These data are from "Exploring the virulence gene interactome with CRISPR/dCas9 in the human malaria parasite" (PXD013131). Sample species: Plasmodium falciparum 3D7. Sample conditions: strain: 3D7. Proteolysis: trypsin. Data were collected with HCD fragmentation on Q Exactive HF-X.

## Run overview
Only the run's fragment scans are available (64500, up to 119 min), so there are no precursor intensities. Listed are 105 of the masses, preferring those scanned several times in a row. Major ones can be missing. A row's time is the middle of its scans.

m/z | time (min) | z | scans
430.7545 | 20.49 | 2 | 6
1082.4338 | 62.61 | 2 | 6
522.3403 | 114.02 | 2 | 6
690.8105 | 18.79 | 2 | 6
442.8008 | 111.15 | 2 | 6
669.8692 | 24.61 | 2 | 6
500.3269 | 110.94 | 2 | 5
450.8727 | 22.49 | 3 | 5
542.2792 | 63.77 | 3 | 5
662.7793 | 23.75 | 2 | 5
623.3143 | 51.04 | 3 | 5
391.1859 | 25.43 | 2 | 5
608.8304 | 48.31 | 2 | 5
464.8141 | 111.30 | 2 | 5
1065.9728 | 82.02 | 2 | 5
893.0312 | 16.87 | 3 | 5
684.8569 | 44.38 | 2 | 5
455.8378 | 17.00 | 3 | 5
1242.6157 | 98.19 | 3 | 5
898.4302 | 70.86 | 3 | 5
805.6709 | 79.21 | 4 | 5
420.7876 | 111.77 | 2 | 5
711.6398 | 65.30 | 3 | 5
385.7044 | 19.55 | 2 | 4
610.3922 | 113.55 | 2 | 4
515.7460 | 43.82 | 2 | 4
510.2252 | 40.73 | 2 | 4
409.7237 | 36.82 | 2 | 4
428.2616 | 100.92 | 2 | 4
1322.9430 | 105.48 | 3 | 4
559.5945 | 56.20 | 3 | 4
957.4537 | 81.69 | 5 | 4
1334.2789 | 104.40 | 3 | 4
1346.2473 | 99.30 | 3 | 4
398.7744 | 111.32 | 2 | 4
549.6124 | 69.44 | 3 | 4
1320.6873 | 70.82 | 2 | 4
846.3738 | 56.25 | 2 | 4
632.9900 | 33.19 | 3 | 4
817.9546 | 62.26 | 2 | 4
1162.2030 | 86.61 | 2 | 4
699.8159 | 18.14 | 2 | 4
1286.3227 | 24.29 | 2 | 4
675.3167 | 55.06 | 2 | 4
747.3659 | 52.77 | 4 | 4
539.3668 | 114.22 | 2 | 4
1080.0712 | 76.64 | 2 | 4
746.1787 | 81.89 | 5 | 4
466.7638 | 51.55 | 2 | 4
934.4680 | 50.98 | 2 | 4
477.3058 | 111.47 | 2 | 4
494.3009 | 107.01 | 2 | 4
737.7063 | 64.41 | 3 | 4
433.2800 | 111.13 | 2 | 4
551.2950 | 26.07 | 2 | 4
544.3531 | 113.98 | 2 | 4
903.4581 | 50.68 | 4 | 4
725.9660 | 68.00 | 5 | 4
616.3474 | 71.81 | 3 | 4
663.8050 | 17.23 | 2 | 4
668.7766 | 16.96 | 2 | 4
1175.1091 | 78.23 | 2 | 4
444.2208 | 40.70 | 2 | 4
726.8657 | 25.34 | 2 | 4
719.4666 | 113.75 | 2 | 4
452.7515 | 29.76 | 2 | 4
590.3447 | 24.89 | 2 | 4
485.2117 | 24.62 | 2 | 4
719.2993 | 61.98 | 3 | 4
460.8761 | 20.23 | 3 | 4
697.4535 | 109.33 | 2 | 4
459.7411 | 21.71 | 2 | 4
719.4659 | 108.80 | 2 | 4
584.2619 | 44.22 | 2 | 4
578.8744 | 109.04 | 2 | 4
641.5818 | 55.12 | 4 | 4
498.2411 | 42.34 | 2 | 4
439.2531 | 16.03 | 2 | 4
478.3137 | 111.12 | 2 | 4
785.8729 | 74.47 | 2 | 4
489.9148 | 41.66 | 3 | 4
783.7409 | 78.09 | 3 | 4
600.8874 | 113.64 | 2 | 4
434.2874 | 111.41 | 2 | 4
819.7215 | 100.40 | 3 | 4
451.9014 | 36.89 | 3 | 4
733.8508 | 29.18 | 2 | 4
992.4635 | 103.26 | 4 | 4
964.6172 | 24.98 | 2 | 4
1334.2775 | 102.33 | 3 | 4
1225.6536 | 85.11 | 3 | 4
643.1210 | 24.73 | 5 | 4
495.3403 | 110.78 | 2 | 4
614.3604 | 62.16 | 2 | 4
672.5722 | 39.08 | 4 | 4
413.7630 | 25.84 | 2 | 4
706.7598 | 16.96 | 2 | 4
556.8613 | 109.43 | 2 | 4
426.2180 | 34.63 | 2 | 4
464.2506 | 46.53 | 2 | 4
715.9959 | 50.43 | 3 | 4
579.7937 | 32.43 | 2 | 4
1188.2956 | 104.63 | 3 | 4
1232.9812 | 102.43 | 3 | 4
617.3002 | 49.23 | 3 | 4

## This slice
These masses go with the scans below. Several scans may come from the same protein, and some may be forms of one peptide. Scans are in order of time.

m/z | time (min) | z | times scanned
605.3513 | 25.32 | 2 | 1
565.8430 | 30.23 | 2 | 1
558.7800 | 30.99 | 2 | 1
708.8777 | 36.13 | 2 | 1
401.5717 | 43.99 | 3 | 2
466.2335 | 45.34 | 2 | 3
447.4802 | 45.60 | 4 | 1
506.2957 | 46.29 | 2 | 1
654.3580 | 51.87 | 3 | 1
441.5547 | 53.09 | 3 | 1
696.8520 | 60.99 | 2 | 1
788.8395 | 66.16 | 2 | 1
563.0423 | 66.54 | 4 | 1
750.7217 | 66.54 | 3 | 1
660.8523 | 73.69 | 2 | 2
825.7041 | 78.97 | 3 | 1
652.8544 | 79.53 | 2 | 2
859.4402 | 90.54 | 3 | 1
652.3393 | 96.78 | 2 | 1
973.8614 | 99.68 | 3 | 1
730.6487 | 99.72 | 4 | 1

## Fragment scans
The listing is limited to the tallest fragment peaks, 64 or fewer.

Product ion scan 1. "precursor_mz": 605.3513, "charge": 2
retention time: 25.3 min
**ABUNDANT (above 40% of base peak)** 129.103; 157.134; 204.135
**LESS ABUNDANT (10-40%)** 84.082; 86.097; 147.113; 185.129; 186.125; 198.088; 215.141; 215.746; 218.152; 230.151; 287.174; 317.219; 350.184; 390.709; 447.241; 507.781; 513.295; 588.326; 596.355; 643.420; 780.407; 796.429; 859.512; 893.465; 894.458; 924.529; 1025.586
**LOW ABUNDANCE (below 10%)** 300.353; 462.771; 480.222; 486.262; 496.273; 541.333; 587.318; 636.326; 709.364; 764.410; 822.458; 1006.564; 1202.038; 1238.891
Ions assigned: y1 +K = 147.113, y2 +G = 204.135, y3 +L = 317.219, y7 = 796.429, y8 +K = 924.529, y8++ = 462.771, y9 +T = 1025.586, y9++ = 513.295, b2 +AL = 185.129, b7 = 780.407, b7++ = 390.709, b8++ +L = 447.241, b9 +L = 1006.564, y1-H2O = 129.103, y2-H2O = 186.125, a2 = 157.134, precursor-H2O++ = 596.355, internal LT = 215.141, internal TK = 230.151, internal DNHL = 480.222, immonium K-NH3 = 84.082, immonium L/I = 86.097
Peptide matches:
#1 ALTKDNHLLGK	very high
Source protein: Endoplasmic reticulum chaperone BIP (PF3D7_0917900, Q8I2X4)

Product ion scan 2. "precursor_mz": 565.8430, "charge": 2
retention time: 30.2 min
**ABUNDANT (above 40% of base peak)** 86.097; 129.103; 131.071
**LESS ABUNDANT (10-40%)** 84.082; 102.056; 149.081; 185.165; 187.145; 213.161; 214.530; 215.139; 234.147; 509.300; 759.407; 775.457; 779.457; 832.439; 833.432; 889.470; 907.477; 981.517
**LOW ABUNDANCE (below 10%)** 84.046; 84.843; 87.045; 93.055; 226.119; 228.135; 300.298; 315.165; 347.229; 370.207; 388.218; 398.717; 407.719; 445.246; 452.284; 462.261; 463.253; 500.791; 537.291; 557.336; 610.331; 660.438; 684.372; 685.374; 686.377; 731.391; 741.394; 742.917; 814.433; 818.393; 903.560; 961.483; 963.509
Ions assigned: y2 +SK = 234.147, y3 +I = 347.229, y6 +TLV = 660.438, y7 +D = 775.457, y8 +K = 903.560, y8++ = 452.284, y9++ +N = 509.300, b2 +IN = 228.135, y1-H2O = 129.103, y9-NH3++ = 500.791, precursor-NH3++ = 557.336, immonium K-NH3 = 84.082, immonium L/I = 86.097
Peptide matches:
#1 INKDTLVISK	very high
Source protein: Transmembrane emp24 domain-containing protein, putative (PF3D7_1333300, Q8IDZ5)

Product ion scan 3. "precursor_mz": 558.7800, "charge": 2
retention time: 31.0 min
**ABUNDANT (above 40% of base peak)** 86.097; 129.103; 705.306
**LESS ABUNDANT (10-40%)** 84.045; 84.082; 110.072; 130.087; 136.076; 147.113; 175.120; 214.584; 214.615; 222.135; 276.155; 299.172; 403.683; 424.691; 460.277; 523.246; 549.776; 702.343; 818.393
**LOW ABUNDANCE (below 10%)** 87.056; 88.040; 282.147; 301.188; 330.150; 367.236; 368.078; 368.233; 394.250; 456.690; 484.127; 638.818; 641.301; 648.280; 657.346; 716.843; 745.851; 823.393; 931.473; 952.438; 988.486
Ions assigned: y1 +K = 147.113, y2 +E = 276.155, y5 +ENE = 648.280, y6 +G = 705.306, y7 +L = 818.393, y8 +L = 931.473, y9 +G = 988.486, b3 +QGL = 299.172, y1-H2O = 129.103, y1-NH3 = 130.087, b3-NH3 = 282.147, b4-H2O = 394.250, b8-H2O = 823.393, b9-H2O = 952.438, precursor-H2O++ = 549.776, immonium E-H2O = 84.045, immonium K-NH3 = 84.082, immonium L/I = 86.097, immonium N = 87.056
Peptide matches:
#1 QGLLGENEEK	very high
Source protein: 40S ribosomal protein S9, putative (PF3D7_0520000, Q8I3R0)

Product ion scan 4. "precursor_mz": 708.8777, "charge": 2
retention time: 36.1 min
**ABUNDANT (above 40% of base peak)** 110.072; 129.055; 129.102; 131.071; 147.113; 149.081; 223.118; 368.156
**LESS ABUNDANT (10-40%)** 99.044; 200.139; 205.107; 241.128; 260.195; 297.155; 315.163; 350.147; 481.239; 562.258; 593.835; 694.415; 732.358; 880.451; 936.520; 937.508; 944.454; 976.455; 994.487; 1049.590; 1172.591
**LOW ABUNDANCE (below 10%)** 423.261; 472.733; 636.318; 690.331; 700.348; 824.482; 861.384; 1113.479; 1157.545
Ions assigned: y1 +K = 147.113, y2 +L = 260.195, y3 +Y = 423.261, y6 +GTL = 694.415, y8 +NQ = 936.520, y9 +L = 1049.590, y10++ +H = 593.835, b3 +TEH = 368.156, b4 +L = 481.239, b9 = 994.487, b10 +Y = 1157.545, y1-H2O = 129.102, b3-H2O = 350.147, immonium H = 110.072
Peptide matches:
#1 TEHLNQGTLYLK	very high
Source protein: Transmembrane emp24 domain-containing protein, putative (PF3D7_1333300, Q8IDZ5)

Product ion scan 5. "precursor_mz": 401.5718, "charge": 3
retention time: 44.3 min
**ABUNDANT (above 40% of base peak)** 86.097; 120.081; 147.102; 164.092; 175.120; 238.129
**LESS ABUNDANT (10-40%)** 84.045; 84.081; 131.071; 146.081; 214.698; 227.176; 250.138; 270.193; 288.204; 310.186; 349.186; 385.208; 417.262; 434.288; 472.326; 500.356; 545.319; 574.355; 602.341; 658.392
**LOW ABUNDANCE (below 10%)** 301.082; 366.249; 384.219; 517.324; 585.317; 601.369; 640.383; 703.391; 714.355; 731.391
Ions assigned: y1 +R = 175.120, y2 +L = 288.204, y4 +AL = 472.326, y5 +E = 601.369, y6 +G = 658.392, b2 +RI = 270.193, b3 +F = 417.262, b4 +Q = 545.319, b5 +G = 602.341, b6 +E = 731.391, y6-H2O = 640.383, b5-NH3 = 585.317, b6-NH3 = 714.355, a4 = 517.324, a6 = 703.391, internal LL = 227.176, immonium E-H2O = 84.045, immonium L/I = 86.097, immonium F = 120.081
Peptide matches:
#1 RIFQGEALLR	very high
Source protein: 40S ribosomal protein S9, putative (PF3D7_0520000, Q8I3R0)

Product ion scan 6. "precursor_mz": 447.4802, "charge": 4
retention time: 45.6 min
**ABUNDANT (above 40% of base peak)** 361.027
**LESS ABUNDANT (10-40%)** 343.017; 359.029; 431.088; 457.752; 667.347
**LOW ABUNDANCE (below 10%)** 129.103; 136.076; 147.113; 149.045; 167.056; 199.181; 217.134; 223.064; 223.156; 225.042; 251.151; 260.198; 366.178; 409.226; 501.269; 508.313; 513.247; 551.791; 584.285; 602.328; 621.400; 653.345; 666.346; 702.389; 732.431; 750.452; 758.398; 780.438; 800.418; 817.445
Ions assigned: y8 = 817.445, y8++ = 409.226, y9++ +P = 457.752, y10++ +S = 501.269, y11++ +T = 551.791, b2 +HI = 251.151, b3 +D = 366.178, b4 +F = 513.247, b5 +A = 584.285, y7-NH3 = 653.345, y8-NH3 = 800.418, a2 = 223.156
Peptide matches:
#1 HIDFATTSPFGGARPGR	very high
Source protein: 40S ribosomal protein S9, putative (PF3D7_0520000, Q8I3R0)

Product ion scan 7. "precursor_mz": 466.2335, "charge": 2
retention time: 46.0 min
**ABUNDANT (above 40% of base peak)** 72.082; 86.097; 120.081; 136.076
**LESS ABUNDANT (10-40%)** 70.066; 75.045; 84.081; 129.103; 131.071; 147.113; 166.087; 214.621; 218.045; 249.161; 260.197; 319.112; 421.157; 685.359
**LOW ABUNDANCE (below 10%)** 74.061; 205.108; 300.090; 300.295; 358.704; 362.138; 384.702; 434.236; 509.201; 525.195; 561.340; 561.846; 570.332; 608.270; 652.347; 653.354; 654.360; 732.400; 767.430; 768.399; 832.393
Ions assigned: y1 +K = 147.113, y2 +I = 260.197, y4 +YF = 570.332, y5 +D = 685.359, y6 +M[Oxidation] = 832.393, b3 +VM[Oxidation]D = 362.138, b4 +Y = 525.195, y1-H2O = 129.103, y6-CH4SO = 768.399, b5-CH4SO = 608.270, precursor-CH4SO++ = 434.236, immonium V = 72.082, immonium K-NH3 = 84.081, immonium L/I = 86.097, immonium F = 120.081, immonium Y = 136.076
Peptide matches:
#1 VM[Oxidation]DYFIK	very high
Source protein: Endoplasmic reticulum chaperone BIP (PF3D7_0917900, Q8I2X4)

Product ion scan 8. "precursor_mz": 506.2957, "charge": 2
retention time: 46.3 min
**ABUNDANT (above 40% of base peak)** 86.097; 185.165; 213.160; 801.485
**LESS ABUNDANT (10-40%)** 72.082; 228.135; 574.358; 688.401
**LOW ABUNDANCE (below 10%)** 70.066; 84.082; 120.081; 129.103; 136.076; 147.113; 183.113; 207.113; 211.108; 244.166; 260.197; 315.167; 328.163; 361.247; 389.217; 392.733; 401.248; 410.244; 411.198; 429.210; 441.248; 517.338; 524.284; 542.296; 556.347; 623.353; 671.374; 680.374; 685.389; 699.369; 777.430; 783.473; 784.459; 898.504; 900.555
Ions assigned: y1 +K = 147.113, y2 +P = 244.166, y5 +QAL = 556.347, y6 +E = 685.389, y7 +V = 784.459, y7++ = 392.733, y8 +N = 898.504, b2 +LN = 228.135, y1-H2O = 129.103, b2-NH3 = 211.108, internal QALP = 410.244, immonium P = 70.066, immonium V = 72.082, immonium K-NH3 = 84.082, immonium L/I = 86.097
Peptide matches:
#1 LNVEQALPK	very high
Source protein: Copper transport protein (PF3D7_1439000, Q8IL79)

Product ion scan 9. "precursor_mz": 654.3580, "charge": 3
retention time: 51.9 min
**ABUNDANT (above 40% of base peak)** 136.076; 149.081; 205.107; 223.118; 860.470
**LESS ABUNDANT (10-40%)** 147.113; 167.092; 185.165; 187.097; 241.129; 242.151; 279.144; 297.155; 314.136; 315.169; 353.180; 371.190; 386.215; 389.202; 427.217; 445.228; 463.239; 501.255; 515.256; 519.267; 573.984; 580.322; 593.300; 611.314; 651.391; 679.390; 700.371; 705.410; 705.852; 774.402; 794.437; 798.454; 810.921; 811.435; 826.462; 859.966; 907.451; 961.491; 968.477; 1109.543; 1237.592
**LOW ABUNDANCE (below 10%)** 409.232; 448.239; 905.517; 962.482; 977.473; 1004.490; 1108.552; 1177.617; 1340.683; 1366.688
Ions assigned: y3 +PNR = 386.215, y4 +E = 515.256, y6 +GK = 700.371, y8 +FN = 961.491, y9 +F = 1108.552, y10 +E = 1237.592, y14++ = 860.470, b2 +IQ = 242.151, b3-NH3 = 353.180
Peptide matches:
#1 IQQIIKEFFNGKEPNR	high
Source protein: Endoplasmic reticulum chaperone BIP (PF3D7_0917900, Q8I2X4)

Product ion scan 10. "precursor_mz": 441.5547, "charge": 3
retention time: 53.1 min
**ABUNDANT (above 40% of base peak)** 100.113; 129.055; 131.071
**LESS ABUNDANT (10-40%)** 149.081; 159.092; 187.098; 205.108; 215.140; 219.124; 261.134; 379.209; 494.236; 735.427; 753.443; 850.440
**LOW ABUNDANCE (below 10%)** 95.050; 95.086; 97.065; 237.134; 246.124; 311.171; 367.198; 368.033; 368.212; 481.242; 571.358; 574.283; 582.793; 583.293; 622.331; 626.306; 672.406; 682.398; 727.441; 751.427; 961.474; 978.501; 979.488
Ions assigned: y3 +FGR = 379.209, y4 +D = 494.236, y5 +K = 622.331, y6++ +L = 368.212, y7 +D = 850.440, y8 +Q = 978.501, y9++ +W = 582.793, y10++ +S = 626.306, y8-NH3 = 961.474, y8-NH3++ = 481.242, y9-NH3++ = 574.283, immonium W = 159.092, y9++ 13C = 583.293
Peptide matches:
#1 ASWQDLKDFGR	very high
Source protein: RNA-binding protein, putative (PF3D7_1004400, Q8IJZ3)

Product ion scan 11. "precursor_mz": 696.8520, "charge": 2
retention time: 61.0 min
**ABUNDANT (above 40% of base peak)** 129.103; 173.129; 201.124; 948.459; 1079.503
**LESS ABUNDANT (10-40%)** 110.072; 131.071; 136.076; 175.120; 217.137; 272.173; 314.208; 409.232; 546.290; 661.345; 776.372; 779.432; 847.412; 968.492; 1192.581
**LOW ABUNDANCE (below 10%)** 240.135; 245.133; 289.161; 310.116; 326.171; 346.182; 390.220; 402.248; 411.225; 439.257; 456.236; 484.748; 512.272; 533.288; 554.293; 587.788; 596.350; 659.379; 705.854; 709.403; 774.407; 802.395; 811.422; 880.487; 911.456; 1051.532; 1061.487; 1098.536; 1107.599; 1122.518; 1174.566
Ions assigned: y1 +R = 175.120, y2 +N = 289.161, y3 +L = 402.248, y4 +M = 533.288, y5 +Q = 661.345, y6 +D = 776.372, y7 +A = 847.412, y8 +T = 948.459, y9 +M = 1079.503, y10 +L = 1192.581, b2 +TV = 201.124, b3 +L = 314.208, b5 +MT = 546.290, y9-H2O = 1061.487, y10-H2O = 1174.566, y10-H2O++ = 587.788, a2 = 173.129, internal LM-CO = 217.137, internal LM = 245.133, internal LMT = 346.182
Peptide matches:
#1 TVLMTADQMLNR	very high
Source protein: Casein kinase I (CK1, Q8IHZ9)

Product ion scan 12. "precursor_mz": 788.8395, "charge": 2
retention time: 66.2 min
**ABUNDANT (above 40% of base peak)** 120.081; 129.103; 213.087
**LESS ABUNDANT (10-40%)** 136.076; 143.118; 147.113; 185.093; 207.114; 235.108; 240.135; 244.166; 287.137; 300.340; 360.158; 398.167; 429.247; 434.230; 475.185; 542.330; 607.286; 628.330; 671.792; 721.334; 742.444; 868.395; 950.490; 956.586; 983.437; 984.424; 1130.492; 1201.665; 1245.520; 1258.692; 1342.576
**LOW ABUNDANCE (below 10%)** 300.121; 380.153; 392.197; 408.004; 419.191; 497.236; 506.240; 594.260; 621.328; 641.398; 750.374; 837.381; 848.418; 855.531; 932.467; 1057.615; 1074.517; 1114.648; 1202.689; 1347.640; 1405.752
Ions assigned: y1 +K = 147.113, y3 +NM = 392.197, y4 +N = 506.240, y5 +T = 607.286, y6 +N = 721.334, y7 +F = 868.395, y8 +D = 983.437, y9 +F = 1130.492, y10 +D = 1245.520, y11 +P = 1342.576, y11++ = 671.792, b2 +FS = 235.108, b5 +PDF = 594.260, y1-H2O = 129.103, a2 = 207.114, internal SP = 185.093, internal PD = 213.087, internal SPD = 300.121, internal PDF = 360.158, internal PDFD = 475.185, immonium F = 120.081
Peptide matches:
#1 FSPDFDFNTNNMK	very high
Source protein: Trailer hitch homolog, putative (PF3D7_1474900, Q8IK89)

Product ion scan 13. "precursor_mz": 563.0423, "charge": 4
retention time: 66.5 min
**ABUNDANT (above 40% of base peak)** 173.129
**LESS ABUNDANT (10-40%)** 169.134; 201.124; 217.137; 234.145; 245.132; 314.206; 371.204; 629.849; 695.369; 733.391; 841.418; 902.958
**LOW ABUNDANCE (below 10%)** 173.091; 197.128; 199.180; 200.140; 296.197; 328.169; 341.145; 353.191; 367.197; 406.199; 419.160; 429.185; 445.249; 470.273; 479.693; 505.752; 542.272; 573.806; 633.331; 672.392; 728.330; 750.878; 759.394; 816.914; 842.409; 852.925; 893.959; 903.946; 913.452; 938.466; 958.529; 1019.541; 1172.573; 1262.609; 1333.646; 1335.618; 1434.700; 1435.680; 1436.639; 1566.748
Ions assigned: y2 +SK = 234.145, y3 +H = 371.204, y4 +V = 470.273, y5 +Y = 633.331, y10++ = 629.849, y11++ +M = 695.369, y12++ +Q = 759.394, y13++ +D = 816.914, y15++ +TA = 902.958, b2 +TV = 201.124, b3 +L = 314.206, b4 +M = 445.249, y3-H2O = 353.191, b3-H2O = 296.197, b8-H2O = 842.409, a2 = 173.129, internal TA = 173.091, internal LM-CO = 217.137, internal LM = 245.132, internal IEY = 406.199, internal MTAD = 419.160
Peptide matches:
#1 TVLMTADQMLNRIEYVHSK	very high
Source protein: Casein kinase I (CK1, Q8IHZ9)

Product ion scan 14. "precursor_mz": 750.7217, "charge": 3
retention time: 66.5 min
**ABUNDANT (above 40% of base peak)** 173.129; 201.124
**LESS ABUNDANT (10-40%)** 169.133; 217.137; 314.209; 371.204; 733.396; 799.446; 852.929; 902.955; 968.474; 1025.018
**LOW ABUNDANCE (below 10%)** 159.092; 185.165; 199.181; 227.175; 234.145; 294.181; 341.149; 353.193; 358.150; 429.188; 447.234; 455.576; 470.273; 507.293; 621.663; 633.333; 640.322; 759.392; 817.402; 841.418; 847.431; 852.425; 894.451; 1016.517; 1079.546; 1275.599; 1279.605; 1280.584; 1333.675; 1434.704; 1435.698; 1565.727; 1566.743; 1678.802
Ions assigned: y2 +SK = 234.145, y3 +H = 371.204, y4 +V = 470.273, y5 +Y = 633.333, y12++ = 759.392, y14++ +AD = 852.425, y15++ +T = 902.955, y16++ +M = 968.474, y17++ +L = 1025.018, b2 +TV = 201.124, b3 +L = 314.209, y3-H2O = 353.193, a2 = 173.129, y14++ 13C = 852.929
Peptide matches:
#1 TVLMTADQMLNRIEYVHSK picked at isotope +1	very high
Source protein: Casein kinase I (CK1, Q8IHZ9)

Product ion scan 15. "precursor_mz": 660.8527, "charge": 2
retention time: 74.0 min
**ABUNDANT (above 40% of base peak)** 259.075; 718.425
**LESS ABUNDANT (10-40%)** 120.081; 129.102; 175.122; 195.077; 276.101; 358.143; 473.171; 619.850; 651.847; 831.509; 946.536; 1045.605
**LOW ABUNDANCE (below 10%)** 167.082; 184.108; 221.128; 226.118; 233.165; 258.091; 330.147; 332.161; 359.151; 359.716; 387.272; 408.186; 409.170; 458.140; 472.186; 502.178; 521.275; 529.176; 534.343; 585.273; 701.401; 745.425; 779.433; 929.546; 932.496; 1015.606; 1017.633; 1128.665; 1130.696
Ions assigned: y1 +R = 175.122, y3 +LV = 387.272, y4 +F = 534.343, y6 +PS = 718.425, y6++ = 359.716, y7 +I = 831.509, y8 +D = 946.536, y9 +V = 1045.605, b2 +QM[Oxidation] = 276.101, y6-NH3 = 701.401, b2-H2O = 258.091, b2-NH3 = 259.075, b3-NH3 = 358.143, b4-H2O = 472.186, b4-NH3 = 473.171, b5-H2O = 585.273, precursor-H2O++ = 651.847, internal PSF = 332.161, immonium F = 120.081
Peptide matches:
#1 QM[Oxidation]VDIPSFLVR	very high
Source protein: 40S ribosomal protein S9, putative (PF3D7_0520000, Q8I3R0)

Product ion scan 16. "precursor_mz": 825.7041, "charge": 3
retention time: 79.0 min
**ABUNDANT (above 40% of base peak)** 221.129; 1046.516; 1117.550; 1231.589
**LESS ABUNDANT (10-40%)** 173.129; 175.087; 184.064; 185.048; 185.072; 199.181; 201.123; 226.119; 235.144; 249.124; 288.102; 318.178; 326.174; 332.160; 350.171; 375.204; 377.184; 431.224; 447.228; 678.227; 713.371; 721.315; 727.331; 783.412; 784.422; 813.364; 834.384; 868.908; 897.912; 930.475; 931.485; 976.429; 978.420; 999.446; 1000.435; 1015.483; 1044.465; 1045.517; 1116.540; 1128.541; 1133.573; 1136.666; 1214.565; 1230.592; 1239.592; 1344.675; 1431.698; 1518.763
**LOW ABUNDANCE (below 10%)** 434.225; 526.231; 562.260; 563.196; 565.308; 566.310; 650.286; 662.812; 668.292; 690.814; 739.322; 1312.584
Ions assigned: none
Peptide matches: no confident match

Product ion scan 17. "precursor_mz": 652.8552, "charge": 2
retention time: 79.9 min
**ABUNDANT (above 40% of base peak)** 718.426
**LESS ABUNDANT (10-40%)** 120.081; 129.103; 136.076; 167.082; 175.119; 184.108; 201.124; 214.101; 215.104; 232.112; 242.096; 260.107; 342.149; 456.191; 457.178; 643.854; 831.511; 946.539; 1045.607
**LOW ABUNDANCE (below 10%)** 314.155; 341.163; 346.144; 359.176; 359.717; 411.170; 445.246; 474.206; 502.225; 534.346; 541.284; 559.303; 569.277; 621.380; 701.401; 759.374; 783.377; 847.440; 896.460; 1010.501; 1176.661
Against scan 15, this peptide measures about 16.00 Da lighter. Shared peaks include scan 15's y1, y4, y6, y6++, y7, y8 and y9. Shifted by that mass: that scan's b2 to 260.107.
Ions assigned: y1 +R = 175.119, y4 +FLV = 534.346, y5 +S = 621.380, y6 +P = 718.426, y6++ = 359.717, y7 +I = 831.511, y8 +D = 946.539, y9 +V = 1045.607, b2 +QM = 260.107, b3 +V = 359.176, b4 +D = 474.206, y6-NH3 = 701.401, b2-H2O = 242.096, b3-H2O = 341.163, b3-NH3 = 342.149, b4-H2O = 456.191, b4-NH3 = 457.178, b5-H2O = 569.277, a2 = 232.112, precursor-H2O++ = 643.854, internal VD = 215.104, internal MVD = 346.144, internal IPSF = 445.246, immonium F = 120.081
Peptide matches:
#1 QMVDIPSFLVR	very high
Source protein: 40S ribosomal protein S9, putative (PF3D7_0520000, Q8I3R0)

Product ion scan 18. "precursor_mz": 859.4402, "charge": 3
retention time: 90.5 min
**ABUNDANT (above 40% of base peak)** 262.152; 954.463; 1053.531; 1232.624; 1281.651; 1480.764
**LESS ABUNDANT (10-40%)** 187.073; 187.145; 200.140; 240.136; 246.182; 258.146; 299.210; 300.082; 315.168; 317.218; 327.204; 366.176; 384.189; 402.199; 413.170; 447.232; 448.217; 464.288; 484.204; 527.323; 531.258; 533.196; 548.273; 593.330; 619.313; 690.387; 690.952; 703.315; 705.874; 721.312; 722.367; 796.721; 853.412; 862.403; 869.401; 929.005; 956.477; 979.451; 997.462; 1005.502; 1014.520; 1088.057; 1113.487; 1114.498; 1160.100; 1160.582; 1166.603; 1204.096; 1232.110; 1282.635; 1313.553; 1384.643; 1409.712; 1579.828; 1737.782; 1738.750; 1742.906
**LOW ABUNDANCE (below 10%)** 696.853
Ions assigned: y2 +VK = 246.182, y3 +A = 317.218, y4 +F = 464.288, y5 +E = 593.330, y6 +E = 722.367, y7 +M = 853.412, y8 +T = 954.463, y9 +V = 1053.531, y10 +I = 1166.603, y11 +D = 1281.651, y13 +AK = 1480.764, y14 +V = 1579.828, y15 +Y = 1742.906, y18++ +GDI = 1014.520, y19++ +F = 1088.057, y21++ +GS = 1160.100, y23++ +GS = 1232.110, b3 +LGS = 258.146, b4 +G = 315.168, b5 +S = 402.199, b8 +FGD = 721.312, b10 +IY = 997.462, y3-H2O = 299.210, b3-H2O = 240.136, b5-H2O = 384.189, b6-H2O = 531.258, b8-H2O = 703.315, b10-H2O = 979.451, b14-H2O++ = 696.853, internal AK = 200.140
Peptide matches:
#1 LGSGSFGDIYVAKDIVTMEEFAVK	very high
Source protein: Casein kinase I (CK1, Q8IHZ9)

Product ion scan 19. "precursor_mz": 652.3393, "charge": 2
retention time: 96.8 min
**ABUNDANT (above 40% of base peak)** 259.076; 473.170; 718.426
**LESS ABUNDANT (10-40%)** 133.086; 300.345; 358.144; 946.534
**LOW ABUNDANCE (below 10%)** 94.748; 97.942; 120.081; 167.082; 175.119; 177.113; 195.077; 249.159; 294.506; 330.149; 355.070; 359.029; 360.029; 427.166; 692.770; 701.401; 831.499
Against scan 15, the neutral mass is about 17.03 Da lighter. Recurring here: scan 15's y1, y6 and y8. Moved by the same mass: scan 15's b2 to 259.076.
Ions assigned: y1 +R = 175.119, y6 = 718.426, y8 +DI = 946.534, b2 +Q[Ammonia-loss]M[Oxidation] = 259.076, b3 +V = 358.144, b4 +D = 473.170, y6-NH3 = 701.401, b2-CH4SO = 195.077, a3 = 330.149, immonium F = 120.081
Peptide matches:
#1 Q[Ammonia-loss]M[Oxidation]VDIPSFLVR	moderate
Source protein: 40S ribosomal protein S9, putative (PF3D7_0520000, Q8I3R0), if the peptide is right

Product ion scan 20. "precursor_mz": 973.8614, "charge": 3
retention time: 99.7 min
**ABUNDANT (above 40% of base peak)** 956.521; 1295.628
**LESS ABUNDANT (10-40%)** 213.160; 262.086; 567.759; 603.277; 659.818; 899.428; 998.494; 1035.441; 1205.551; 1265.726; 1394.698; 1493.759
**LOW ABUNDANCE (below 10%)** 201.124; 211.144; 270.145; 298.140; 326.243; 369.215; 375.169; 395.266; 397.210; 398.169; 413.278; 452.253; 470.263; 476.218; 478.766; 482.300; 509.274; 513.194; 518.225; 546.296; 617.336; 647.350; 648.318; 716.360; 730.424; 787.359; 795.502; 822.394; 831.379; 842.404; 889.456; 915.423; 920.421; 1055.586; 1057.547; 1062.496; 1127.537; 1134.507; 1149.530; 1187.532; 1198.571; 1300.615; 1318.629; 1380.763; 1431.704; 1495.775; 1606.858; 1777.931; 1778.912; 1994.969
Ions assigned: y4 = 546.296, y5 +A = 617.336, y6 +I = 730.424, y8 +PE = 956.521, y8++ = 478.766, y9 +V = 1055.586, y11 +PL = 1265.726, y12 +D = 1380.763, y13 +D = 1495.775, y16 +PNA = 1777.931, y16++ = 889.456, b2 +VL = 213.160, b3 +L = 326.243, b4 +S = 413.278, b4-H2O = 395.266, b8-H2O = 795.502, internal DPNA = 398.169, internal PNADD = 513.194, internal PEIAHV = 647.350
Peptide matches:
#1 VLLSISSLLTDPNADDPLVPEIAHVYK	high
Source protein: Ubiquitin-conjugating enzyme E2 (PF3D7_1203900, Q8I607)

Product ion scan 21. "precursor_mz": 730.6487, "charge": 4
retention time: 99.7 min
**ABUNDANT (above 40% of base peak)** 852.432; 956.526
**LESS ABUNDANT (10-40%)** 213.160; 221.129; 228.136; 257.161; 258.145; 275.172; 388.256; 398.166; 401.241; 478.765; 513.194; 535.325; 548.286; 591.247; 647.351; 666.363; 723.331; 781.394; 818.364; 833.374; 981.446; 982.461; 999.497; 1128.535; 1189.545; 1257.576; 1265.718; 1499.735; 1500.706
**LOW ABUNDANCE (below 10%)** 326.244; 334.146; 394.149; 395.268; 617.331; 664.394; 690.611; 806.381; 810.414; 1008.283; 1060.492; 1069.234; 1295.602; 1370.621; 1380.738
Same neutral mass as scan 20, in a different charge state and at about the same time. Shared peaks include scan 20's b2, b3, y5, y8, y8++, y11 and y12.
Ions assigned: y5 = 617.331, y8 +PEI = 956.526, y8++ = 478.765, y11 +PLV = 1265.718, y12 +D = 1380.738, b2 +VL = 213.160, b3 +L = 326.244, b4-H2O = 395.268, internal DPNA = 398.166, internal LSIS = 401.241, internal PNADD = 513.194, internal PEIAH = 548.286, internal PEIAHV = 647.351
Peptide matches:
#1 VLLSISSLLTDPNADDPLVPEIAHVYK	low
Source protein: Ubiquitin-conjugating enzyme E2 (PF3D7_1203900, Q8I607), if the peptide is right

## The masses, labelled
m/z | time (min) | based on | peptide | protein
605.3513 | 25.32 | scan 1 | ALTKDNHLLGK | Endoplasmic reticulum chaperone BIP (Q8I2X4)
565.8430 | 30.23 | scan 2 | INKDTLVISK | Transmembrane emp24 domain-containing protein, putative (Q8IDZ5)
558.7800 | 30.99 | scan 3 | QGLLGENEEK | 40S ribosomal protein S9, putative (Q8I3R0)
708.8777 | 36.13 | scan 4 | TEHLNQGTLYLK | Transmembrane emp24 domain-containing protein, putative (Q8IDZ5)
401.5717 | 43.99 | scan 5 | RIFQGEALLR | 40S ribosomal protein S9, putative (Q8I3R0)
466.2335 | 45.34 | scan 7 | VM[Oxidation]DYFIK | Endoplasmic reticulum chaperone BIP (Q8I2X4)
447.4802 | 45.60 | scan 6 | HIDFATTSPFGGARPGR | 40S ribosomal protein S9, putative (Q8I3R0)
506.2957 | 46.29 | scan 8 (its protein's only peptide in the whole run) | LNVEQALPK | Copper transport protein (Q8IL79) (rests on one peptide)
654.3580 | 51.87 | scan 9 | IQQIIKEFFNGKEPNR | Endoplasmic reticulum chaperone BIP (Q8I2X4)
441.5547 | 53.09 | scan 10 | ASWQDLKDFGR | RNA-binding protein, putative (Q8IJZ3)
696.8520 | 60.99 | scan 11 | TVLMTADQMLNR | CK1
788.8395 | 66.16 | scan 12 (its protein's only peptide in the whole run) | FSPDFDFNTNNMK | Trailer hitch homolog, putative (Q8IK89) (rests on one peptide)
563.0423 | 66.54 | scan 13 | TVLMTADQMLNRIEYVHSK | CK1
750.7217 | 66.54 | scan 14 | TVLMTADQMLNRIEYVHSK picked at isotope +1 | CK1
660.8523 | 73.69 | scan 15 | QM[Oxidation]VDIPSFLVR | 40S ribosomal protein S9, putative (Q8I3R0)
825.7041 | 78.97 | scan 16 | unlabelled | -
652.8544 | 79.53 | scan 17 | QMVDIPSFLVR | 40S ribosomal protein S9, putative (Q8I3R0)
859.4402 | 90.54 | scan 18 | LGSGSFGDIYVAKDIVTMEEFAVK | CK1
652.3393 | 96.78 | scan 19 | Q[Ammonia-loss]M[Oxidation]VDIPSFLVR (uncertain) | 40S ribosomal protein S9, putative (Q8I3R0), if the peptide is right
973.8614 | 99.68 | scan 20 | VLLSISSLLTDPNADDPLVPEIAHVYK | Ubiquitin-conjugating enzyme E2 (Q8I607)
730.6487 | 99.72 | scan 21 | VLLSISSLLTDPNADDPLVPEIAHVYK (uncertain) | Ubiquitin-conjugating enzyme E2 (Q8I607), if the peptide is right

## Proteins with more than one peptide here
- Scans 1, 7 and 9: 3 peptides of Endoplasmic reticulum chaperone BIP (PF3D7_0917900, Q8I2X4). These scans cover residues 259-265, 368-383 and 467-477 of its 652 residues.
- Scans 2 and 4: 2 peptides of Transmembrane emp24 domain-containing protein, putative (PF3D7_1333300, Q8IDZ5). These scans cover residues 39-48 and 134-145 of its 211 residues.
- Scans 3, 5, 6, 15 and 17: 4 peptides of 40S ribosomal protein S9, putative (PF3D7_0520000, Q8I3R0). These scans cover residues 69-78, 83-92, 139-149 and 155-171 of its 189 residues. Scan 19 may belong here too.
- Scans 11, 13, 14 and 18: 3 peptides of Casein kinase I (CK1, Q8IHZ9). These scans cover residues 15-38 and 104-122 of its 324 residues.